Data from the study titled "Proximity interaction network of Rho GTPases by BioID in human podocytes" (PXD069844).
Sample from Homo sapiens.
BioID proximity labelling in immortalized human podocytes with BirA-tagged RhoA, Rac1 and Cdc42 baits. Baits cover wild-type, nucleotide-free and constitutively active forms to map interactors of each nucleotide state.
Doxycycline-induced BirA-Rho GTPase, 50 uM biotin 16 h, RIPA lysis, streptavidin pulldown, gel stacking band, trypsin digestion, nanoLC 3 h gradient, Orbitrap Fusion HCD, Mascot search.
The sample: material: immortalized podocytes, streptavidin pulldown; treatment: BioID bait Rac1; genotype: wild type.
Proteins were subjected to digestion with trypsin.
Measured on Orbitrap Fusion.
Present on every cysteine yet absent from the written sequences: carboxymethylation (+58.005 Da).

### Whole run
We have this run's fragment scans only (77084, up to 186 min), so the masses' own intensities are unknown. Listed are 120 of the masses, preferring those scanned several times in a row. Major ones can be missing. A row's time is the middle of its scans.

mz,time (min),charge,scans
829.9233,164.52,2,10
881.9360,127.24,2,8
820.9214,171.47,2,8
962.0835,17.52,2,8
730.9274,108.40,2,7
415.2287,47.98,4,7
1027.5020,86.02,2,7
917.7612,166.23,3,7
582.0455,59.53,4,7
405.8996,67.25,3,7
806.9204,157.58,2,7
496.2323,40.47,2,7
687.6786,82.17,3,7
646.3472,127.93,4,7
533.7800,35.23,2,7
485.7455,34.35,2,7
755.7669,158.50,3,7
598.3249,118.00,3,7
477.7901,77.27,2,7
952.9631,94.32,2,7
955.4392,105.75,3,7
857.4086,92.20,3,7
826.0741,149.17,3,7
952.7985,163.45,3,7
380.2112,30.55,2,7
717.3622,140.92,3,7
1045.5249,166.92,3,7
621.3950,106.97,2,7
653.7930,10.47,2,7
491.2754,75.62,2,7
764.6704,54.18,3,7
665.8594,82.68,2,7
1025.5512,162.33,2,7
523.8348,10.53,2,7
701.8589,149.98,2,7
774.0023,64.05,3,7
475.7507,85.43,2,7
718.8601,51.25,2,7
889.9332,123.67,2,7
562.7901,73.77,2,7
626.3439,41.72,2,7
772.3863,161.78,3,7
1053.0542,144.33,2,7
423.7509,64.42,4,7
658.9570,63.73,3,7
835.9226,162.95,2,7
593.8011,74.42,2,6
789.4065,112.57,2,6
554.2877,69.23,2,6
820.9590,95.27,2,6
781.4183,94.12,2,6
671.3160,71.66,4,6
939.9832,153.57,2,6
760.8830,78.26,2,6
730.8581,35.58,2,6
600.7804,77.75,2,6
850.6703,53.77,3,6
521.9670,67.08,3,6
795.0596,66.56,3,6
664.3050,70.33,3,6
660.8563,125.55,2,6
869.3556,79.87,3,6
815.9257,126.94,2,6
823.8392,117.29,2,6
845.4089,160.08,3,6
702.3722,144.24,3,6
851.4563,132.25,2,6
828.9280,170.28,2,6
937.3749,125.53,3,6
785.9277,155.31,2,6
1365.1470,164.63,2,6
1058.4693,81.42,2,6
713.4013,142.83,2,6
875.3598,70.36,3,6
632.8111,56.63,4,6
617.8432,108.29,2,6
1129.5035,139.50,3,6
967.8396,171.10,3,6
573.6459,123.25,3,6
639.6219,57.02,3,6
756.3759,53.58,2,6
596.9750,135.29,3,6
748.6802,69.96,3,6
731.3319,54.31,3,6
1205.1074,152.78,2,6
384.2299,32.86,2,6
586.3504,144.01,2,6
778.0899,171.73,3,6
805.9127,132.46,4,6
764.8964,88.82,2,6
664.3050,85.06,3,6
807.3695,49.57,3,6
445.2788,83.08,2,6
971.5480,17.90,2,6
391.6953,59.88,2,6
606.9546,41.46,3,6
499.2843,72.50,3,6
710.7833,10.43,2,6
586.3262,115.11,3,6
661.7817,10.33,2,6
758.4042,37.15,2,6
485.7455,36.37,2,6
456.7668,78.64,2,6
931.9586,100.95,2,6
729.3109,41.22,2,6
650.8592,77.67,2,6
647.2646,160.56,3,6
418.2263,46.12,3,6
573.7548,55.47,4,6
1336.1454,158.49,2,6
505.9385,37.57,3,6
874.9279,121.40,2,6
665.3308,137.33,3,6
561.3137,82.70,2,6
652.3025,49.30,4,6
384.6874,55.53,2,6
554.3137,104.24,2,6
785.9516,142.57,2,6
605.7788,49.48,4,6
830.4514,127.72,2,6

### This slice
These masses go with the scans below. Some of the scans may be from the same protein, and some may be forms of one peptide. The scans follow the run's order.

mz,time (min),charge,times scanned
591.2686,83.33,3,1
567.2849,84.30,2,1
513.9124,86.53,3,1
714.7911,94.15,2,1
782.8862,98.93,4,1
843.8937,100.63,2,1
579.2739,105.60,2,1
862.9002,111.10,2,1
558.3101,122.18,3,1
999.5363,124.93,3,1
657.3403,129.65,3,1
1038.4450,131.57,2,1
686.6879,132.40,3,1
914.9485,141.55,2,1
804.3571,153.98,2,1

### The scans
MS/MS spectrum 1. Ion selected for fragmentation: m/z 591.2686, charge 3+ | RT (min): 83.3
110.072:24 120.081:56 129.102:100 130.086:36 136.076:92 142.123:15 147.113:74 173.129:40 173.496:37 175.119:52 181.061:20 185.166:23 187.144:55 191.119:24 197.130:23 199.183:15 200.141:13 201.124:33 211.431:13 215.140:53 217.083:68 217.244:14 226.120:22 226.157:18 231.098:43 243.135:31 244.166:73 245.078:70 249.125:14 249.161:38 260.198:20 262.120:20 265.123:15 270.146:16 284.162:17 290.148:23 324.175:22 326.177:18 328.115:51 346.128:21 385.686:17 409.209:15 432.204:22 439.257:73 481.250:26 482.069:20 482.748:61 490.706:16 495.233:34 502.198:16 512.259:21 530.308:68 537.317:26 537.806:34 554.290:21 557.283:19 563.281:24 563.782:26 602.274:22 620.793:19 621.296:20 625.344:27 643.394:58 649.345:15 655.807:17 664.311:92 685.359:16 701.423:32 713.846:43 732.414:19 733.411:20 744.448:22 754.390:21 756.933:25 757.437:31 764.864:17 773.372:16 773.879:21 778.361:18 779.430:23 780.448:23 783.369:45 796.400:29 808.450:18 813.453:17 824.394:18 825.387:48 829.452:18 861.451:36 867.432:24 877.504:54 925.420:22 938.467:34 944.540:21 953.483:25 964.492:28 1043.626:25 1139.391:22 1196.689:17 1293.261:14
Interpretation: DETVSDCSPHIANIGR
Posterior probability: 99%
Annotation: 110.072 imm H, 175.119 y1, 217.083 a2, 245.078 b2, 328.115 b3-H2O, 346.128 b3, 439.257 y8(2+), 530.308 y5, 563.281 y10(2+), 563.782 y10(2+) M+1, 620.793 y11(2+), 621.296 y11(2+) M+1, 643.394 y6, 655.807 y12-NH3(2+), 664.311 y12(2+), 713.846 y13(2+), 780.448 y7, 877.504 y8

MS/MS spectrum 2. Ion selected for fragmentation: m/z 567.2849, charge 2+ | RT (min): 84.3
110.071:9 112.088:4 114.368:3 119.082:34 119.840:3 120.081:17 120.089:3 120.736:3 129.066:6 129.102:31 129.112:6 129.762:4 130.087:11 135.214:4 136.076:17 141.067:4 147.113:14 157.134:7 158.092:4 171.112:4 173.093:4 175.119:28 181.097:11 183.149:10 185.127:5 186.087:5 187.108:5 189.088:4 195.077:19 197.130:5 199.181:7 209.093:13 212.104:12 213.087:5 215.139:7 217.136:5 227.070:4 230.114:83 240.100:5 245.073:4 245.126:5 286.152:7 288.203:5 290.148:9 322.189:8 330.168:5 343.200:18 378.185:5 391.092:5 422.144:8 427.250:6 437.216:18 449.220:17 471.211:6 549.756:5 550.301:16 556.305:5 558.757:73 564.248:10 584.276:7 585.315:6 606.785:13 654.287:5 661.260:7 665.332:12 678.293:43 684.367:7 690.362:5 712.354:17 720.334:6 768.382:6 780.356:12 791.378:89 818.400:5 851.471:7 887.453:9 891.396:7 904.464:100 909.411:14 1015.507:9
Interpretation: TQILNDCLR
Posterior probability: 99%
Annotation: 112.088 imm R-NH3, 158.092 y1-NH3, 175.119 y1, 212.104 b2-H2O, 213.087 b2-NH3, 230.114 b2, 288.203 y2, 343.200 b3, 391.092 int NDC, 449.220 y3, 564.248 y4, 661.260 y5-NH3, 678.293 y5, 791.378 y6, 904.464 y7, 1015.507 y8-NH3
Likely co-fragmented peptide: QPEDDLFDR (2+, m/z 567.76): 290.148 y2, 437.216 y3, 550.301 y4, 665.332 y5, 780.356 y6

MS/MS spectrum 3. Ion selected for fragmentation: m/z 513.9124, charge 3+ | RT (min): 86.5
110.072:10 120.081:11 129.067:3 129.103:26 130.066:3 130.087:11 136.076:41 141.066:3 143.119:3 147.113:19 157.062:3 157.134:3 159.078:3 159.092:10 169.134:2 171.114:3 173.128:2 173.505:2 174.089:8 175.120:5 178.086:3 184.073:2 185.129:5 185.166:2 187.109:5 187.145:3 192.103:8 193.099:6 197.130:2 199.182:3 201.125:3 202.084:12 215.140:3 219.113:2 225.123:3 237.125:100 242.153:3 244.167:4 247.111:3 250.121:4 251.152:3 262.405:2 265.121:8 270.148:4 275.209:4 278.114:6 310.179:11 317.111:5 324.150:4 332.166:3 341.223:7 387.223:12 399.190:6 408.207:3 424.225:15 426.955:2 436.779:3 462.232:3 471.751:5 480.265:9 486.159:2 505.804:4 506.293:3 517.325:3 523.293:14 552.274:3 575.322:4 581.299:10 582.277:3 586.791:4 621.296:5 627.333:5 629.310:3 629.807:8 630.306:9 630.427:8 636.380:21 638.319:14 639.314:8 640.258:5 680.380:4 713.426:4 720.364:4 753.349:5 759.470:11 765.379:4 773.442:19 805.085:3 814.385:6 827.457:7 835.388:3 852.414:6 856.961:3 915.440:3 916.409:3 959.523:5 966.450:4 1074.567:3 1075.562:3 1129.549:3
Interpretation: TYNSDWHLVNYK
Posterior probability: 99%
Annotation: 110.072 imm H, 129.103 y1-H2O, 130.087 y1-NH3, 136.076 imm Y, 147.113 y1, 159.092 imm W, 174.089 int NS-CO, 184.073 int NS-H2O, 202.084 int NS, 237.125 a2, 247.111 b2-H2O, 251.152 int HL, 265.121 b2, 310.179 y2, 317.111 int NSD, 324.150 int WH, 387.223 y6(2+), 424.225 y3, 471.751 y7-NH3(2+), 480.265 y7(2+), 523.293 y4, 581.299 y9(2+), 629.310 y10-H2O(2+), 629.807 y10-NH3(2+), 630.306 y10-NH3(2+) M+1, 636.380 y5, 638.319 y10(2+), 773.442 y6, 959.523 y7, 1074.567 y8, 1075.562 y8 M+1

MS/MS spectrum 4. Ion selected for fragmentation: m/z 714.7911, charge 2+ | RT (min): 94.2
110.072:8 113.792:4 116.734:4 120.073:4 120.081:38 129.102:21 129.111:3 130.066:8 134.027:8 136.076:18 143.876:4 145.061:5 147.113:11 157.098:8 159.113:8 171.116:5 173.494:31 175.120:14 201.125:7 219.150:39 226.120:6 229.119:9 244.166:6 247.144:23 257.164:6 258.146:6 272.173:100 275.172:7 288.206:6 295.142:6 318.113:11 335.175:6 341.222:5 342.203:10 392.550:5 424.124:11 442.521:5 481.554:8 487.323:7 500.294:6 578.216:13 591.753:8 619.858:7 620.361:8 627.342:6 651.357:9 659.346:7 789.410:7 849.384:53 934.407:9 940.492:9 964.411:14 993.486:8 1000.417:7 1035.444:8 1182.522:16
Interpretation: VGCFDPYSDDPR
Posterior probability: 99%
Annotation: 120.081 imm F, 129.102 a2, 136.076 imm Y, 157.098 b2, 175.120 y1, 272.173 y2, 318.113 b3, 578.216 int PYSDD, 849.384 y7, 964.411 y8

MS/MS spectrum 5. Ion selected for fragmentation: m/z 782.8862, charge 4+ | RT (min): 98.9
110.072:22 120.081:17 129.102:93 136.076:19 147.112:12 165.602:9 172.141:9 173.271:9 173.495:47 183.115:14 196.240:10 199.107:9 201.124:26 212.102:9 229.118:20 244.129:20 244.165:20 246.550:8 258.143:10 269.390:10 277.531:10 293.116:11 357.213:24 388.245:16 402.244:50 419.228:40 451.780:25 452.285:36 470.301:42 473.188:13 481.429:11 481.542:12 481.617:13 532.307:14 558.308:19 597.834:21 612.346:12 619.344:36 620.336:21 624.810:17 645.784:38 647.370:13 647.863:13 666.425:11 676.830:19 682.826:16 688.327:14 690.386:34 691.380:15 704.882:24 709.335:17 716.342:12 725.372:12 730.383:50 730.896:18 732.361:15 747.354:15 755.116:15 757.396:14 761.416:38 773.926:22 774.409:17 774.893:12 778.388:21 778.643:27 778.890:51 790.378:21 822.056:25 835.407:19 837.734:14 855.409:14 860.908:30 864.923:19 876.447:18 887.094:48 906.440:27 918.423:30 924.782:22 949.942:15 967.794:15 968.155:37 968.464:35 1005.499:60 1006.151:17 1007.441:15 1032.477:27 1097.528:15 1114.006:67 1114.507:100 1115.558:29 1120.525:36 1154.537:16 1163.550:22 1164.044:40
Interpretation: LDKLPVHVYEVDEEVDKDEDAASLGSQK
Posterior probability: 99%
Annotation: 110.072 imm H, 129.102 y1-H2O, 136.076 imm Y, 147.112 y1, 201.124 a2, 229.118 b2, 244.129 int DK, 258.143 y2-NH3, 293.116 int YE, 357.213 b3, 402.244 b7(2+), 419.228 y4, 451.780 b8(2+), 452.285 b4-H2O, 470.301 b4, 473.188 int EVDE, 532.307 y5, 597.834 b10(2+), 619.344 y6, 624.810 y12(2+), 647.370 b11(2+), 666.425 b6, 690.386 y7, 704.882 b12(2+), 725.372 int PVHVYE, 761.416 y8, 778.388 parent-H2O(4+), 778.643 parent-NH3(4+), 778.890 parent-NH3(4+) M+1, 860.908 y16(2+), 876.447 y9, 887.094 y24(3+), 918.423 y17(2+), 924.782 y25(3+), 1005.499 y10, 1032.477 y19(2+), 1114.006 y20(2+), 1114.507 y20(2+) M+1, 1120.525 y11, 1154.537 y21-H2O(2+), 1163.550 y21(2+), 1164.044 y21(2+) M+1

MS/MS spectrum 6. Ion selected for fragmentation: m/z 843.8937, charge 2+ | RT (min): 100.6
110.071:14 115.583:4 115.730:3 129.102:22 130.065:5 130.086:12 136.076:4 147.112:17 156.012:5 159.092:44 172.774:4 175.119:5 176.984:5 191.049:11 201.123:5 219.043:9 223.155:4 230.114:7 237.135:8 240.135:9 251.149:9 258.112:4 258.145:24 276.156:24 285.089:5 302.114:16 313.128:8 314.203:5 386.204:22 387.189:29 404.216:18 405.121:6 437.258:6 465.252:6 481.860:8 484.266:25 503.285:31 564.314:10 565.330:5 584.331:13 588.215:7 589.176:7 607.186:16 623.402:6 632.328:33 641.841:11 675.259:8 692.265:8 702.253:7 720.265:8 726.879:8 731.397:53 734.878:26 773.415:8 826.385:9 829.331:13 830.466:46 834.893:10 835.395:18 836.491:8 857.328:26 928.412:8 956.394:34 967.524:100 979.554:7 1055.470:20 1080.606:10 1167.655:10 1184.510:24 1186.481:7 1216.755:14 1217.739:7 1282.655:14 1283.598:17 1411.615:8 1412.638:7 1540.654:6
Interpretation: GCWDSIHVVEVQEK
Posterior probability: 99%
Annotation: 110.071 imm H, 129.102 y1-H2O, 130.086 y1-NH3, 147.112 y1, 159.092 imm W, 191.049 a2, 201.123 int SI, 219.043 b2, 223.155 int IH-CO, 237.135 int HV, 251.149 int IH, 258.145 y2-H2O, 276.156 y2, 302.114 int WD, 386.204 y3-H2O, 387.189 y3-NH3, 404.216 y3, 405.121 b3, 484.266 y8(2+), 503.285 y4, 584.331 y10(2+), 589.176 b5-H2O, 607.186 b5, 632.328 y5, 641.841 y11(2+), 702.253 b6-H2O, 720.265 b6, 731.397 y6, 734.878 y12(2+), 829.331 a7, 830.466 y7, 834.893 parent-H2O(2+), 835.395 parent-NH3(2+), 857.328 b7, 956.394 b8, 967.524 y8, 1055.470 b9, 1080.606 y9, 1167.655 y10, 1184.510 b10, 1282.655 y11, 1283.598 b11, 1411.615 b12, 1540.654 b13

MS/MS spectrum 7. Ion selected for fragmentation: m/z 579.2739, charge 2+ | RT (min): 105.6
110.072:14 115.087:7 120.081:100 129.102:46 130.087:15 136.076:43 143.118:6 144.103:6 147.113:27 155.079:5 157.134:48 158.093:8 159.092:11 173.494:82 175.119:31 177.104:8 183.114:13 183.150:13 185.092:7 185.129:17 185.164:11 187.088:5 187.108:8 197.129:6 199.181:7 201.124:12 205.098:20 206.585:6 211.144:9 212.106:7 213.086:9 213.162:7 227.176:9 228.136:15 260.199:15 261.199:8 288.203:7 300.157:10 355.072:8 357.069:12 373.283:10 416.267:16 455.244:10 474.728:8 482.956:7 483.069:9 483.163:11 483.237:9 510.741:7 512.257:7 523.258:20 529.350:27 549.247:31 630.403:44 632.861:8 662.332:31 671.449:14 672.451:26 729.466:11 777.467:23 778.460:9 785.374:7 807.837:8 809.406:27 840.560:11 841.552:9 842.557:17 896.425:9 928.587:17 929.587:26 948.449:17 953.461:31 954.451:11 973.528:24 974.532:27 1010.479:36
Interpretation: FGGSFLNCVR
Posterior probability: 99%
Annotation: 120.081 imm F, 158.093 y1-NH3, 175.119 y1, 177.104 a2, 187.088 b2-H2O, 205.098 b2, 549.247 y4, 662.332 y5, 809.406 y6, 896.425 y7, 953.461 y8, 1010.479 y9
Likely co-fragmented peptide: LNSGLGQLILK (2+, m/z 578.36): 147.113 y1, 228.136 b2, 260.199 y2, 373.283 y3, 671.449 y6, 841.552 y8, 928.587 y9

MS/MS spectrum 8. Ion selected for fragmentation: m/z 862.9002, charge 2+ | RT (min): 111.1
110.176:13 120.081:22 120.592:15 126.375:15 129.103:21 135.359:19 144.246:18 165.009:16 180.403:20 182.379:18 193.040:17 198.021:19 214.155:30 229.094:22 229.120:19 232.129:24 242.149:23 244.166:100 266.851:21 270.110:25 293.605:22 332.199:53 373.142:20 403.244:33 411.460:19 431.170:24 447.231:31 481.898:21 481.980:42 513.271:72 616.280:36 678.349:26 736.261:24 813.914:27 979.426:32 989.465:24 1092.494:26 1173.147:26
Interpretation: QINNYISCFAPGDPK
Posterior probability: 90%
Annotation: 120.081 imm F, 129.103 y1-H2O, 214.155 a2, 242.149 b2, 244.166 y2, 270.110 int PGD, 513.271 y5, 616.280 b5-NH3, 979.426 y9, 1092.494 y10

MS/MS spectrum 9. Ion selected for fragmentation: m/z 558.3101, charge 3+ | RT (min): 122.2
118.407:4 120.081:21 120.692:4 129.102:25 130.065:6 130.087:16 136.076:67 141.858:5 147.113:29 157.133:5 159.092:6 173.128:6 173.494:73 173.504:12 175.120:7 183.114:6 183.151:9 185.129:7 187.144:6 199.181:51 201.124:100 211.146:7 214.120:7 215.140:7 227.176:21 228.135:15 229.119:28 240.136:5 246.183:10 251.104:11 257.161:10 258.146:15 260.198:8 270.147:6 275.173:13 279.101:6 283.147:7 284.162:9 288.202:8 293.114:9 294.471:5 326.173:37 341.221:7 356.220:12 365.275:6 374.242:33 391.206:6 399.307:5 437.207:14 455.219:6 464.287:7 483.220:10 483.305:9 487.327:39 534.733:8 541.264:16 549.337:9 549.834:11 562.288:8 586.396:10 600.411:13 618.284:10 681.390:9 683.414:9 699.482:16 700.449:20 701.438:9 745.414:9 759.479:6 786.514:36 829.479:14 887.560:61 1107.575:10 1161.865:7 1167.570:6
Interpretation: LIEPLDYENVIVQK
Posterior probability: 99%
Annotation: 129.102 y1-H2O, 130.087 y1-NH3, 136.076 imm Y, 147.113 y1, 199.181 a2, 227.176 b2, 257.161 y2-H2O, 258.146 y2-NH3, 275.173 y2, 326.173 int PLD, 341.221 int IVQ, 356.220 b3, 374.242 y3, 455.219 int EPLD, 487.327 y4, 586.396 y5, 618.284 int PLDYE, 681.390 b6, 683.414 y6-NH3, 829.479 y7, 1107.575 y9

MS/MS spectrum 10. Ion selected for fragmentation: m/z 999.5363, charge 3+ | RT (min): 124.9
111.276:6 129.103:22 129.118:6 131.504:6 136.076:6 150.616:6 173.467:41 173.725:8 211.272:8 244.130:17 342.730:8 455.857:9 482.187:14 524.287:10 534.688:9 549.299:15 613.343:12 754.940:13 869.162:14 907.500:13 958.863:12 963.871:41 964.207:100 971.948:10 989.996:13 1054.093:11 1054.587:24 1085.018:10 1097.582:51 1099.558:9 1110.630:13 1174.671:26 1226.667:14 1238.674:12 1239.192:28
Interpretation: SGVTAEKAPPPPPPPTLYVQLHGETTRR
Posterior probability: 50%
Competing matches: something unlisted 50%
Annotation: 136.076 imm Y, 244.130 b3, 549.299 y9(2+), 1097.582 y9, 1226.667 y22(2+)

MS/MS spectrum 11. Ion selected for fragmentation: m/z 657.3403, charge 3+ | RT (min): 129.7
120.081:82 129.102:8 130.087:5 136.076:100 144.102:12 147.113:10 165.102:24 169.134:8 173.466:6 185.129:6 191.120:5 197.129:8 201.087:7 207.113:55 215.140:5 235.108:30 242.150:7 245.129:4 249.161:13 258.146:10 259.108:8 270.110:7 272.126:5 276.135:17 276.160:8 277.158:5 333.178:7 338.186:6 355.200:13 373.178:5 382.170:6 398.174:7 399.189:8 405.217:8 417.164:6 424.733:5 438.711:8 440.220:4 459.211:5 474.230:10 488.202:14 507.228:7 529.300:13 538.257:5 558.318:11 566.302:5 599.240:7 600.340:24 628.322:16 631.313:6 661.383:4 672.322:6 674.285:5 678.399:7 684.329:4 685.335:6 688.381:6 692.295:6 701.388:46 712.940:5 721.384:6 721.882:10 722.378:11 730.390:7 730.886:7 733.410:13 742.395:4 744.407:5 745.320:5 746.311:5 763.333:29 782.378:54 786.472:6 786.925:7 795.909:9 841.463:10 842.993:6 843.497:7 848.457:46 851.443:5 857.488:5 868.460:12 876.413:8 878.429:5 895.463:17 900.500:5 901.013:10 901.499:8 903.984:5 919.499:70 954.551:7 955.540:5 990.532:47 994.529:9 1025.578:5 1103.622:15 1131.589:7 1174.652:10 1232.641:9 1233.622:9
Interpretation: YAYIQVTHVIPFFDEK
Posterior probability: 99%
Annotation: 120.081 imm F, 129.102 y1-H2O, 130.087 y1-NH3, 136.076 imm Y, 147.113 y1, 207.113 a2, 235.108 b2, 258.146 y2-H2O, 276.160 y2, 338.186 int VTH, 373.178 y3-H2O, 398.174 b3, 405.217 int YIQ, 507.228 int PFFD, 538.257 y4, 566.302 y9(2+), 685.335 y5, 721.384 y12-H2O(2+), 721.882 y12-NH3(2+), 722.378 y12-NH3(2+) M+1, 730.390 y12(2+), 730.886 y12(2+) M+1, 782.378 y6, 786.925 y13(2+), 868.460 y14(2+), 878.429 y7-NH3, 895.463 y7, 903.984 y15(2+), 994.529 y8, 1131.589 y9, 1232.641 y10

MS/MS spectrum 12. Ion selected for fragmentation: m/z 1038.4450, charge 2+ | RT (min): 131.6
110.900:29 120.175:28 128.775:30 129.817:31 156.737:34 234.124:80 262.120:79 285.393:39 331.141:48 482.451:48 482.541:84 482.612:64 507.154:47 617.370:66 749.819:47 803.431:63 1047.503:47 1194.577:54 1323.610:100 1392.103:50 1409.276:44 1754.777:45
Interpretation: NFSCGSVEFDEADLESLR
Posterior probability: 90%
Annotation: 234.124 a2, 262.120 b2, 331.141 b3-H2O, 617.370 y5, 803.431 y7, 1047.503 y9, 1194.577 y10, 1323.610 y11

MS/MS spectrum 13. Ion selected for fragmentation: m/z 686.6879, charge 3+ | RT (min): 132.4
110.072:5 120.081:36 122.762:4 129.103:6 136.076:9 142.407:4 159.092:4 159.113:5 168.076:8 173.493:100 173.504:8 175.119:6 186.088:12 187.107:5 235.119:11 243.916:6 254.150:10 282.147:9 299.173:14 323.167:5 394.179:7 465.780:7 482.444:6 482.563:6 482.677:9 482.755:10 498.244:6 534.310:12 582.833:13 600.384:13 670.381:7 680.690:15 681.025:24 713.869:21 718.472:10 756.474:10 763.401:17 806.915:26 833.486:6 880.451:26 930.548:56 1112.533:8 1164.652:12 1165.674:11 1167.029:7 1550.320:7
Interpretation: QGIFSVTCPHPDIFLVAR
Posterior probability: 99%
Annotation: 110.072 imm H, 120.081 imm F, 159.113 int SV-CO, 168.076 b2-H2O, 175.119 y1, 186.088 b2, 187.107 int SV, 235.119 int PH, 282.147 b3-NH3, 299.173 b3, 465.780 y8(2+), 534.310 y9(2+), 582.833 y10(2+), 680.690 parent-H2O(3+), 681.025 parent-NH3(3+), 713.869 y12(2+), 718.472 y6, 763.401 y13(2+), 806.915 y14(2+), 833.486 y7, 880.451 y15(2+), 930.548 y8, 1164.652 y10

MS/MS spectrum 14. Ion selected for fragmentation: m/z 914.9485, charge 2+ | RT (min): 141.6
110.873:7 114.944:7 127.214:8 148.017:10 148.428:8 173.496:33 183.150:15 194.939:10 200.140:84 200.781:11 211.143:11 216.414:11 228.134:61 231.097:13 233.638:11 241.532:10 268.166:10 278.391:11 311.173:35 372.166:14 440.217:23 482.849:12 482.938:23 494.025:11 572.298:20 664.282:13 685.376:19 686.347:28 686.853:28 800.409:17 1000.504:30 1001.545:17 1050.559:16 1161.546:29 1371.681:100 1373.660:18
Interpretation: NITEPLCSLDINWPR
Posterior probability: 99%
Annotation: 200.140 a2, 228.134 b2, 231.097 int TE, 311.173 b3-H2O, 440.217 b4-H2O, 572.298 y4, 685.376 y5, 686.347 y11(2+), 686.853 y11(2+) M+1, 800.409 y6, 1000.504 y8, 1161.546 y9, 1371.681 y11

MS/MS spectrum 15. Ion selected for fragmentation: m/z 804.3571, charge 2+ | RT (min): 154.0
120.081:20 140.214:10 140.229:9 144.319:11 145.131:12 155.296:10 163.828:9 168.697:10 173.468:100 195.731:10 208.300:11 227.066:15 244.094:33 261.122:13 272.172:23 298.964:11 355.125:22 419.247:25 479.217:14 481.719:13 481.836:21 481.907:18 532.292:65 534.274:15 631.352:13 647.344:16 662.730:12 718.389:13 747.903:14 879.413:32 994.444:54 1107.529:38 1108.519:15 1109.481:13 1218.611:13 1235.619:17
Interpretation: (+42.01)-SDQQLDCALDLMR
Posterior probability: 99%
Annotation: 227.066 b2-H2O, 355.125 b3-H2O, 419.247 y3, 534.274 y4, 718.389 y6, 879.413 y7, 994.444 y8, 1107.529 y9

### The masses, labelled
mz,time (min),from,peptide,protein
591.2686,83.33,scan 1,DETVSDCSPHIANIGR,CAPZB
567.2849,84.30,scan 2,TQILNDCLR,DOCK9
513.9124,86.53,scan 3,TYNSDWHLVNYK,DOCK9
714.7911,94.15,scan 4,VGCFDPYSDDPR,LLGL1
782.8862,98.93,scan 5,LDKLPVHVYEVDEEVDKDEDAASLGSQK,DOCK9
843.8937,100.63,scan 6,GCWDSIHVVEVQEK,CAPZB
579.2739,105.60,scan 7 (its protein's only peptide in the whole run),FGGSFLNCVR,QNG1 (rests on one peptide)
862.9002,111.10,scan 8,QINNYISCFAPGDPK,DOCK9
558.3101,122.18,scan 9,LIEPLDYENVIVQK,DOCK9
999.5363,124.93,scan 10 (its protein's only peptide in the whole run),SGVTAEKAPPPPPPPTLYVQLHGETTRR (only a guess),"PHLPP1, if the peptide is right (rests on one peptide)"
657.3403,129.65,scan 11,YAYIQVTHVIPFFDEK,DOCK9
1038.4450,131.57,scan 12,NFSCGSVEFDEADLESLR,PHLDB2
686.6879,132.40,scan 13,QGIFSVTCPHPDIFLVAR,DOCK9
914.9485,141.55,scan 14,NITEPLCSLDINWPR,LLGL1
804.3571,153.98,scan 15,(+42.01)-SDQQLDCALDLMR,CAPZB

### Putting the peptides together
- Scans 1, 6 and 15: 3 peptides of F-actin-capping protein subunit beta (CAPZB, P47756). These scans cover residues 2-14, 146-159 and 200-215 of its 272 residues.
- Scans 2, 3, 5, 8, 9, 11 and 13: 7 peptides of Dedicator of cytokinesis protein 9 (DOCK9, Q9BZ29). These scans cover residues 48-61, 63-71, 116-127, 145-172, 461-478, 1045-1059 and 1863-1878 of its 2069 residues.
- Scans 4 and 14: 2 peptides of Lethal(2) giant larvae protein homolog 1 (LLGL1, Q15334). These scans cover residues 503-514 and 941-955 of its 1064 residues.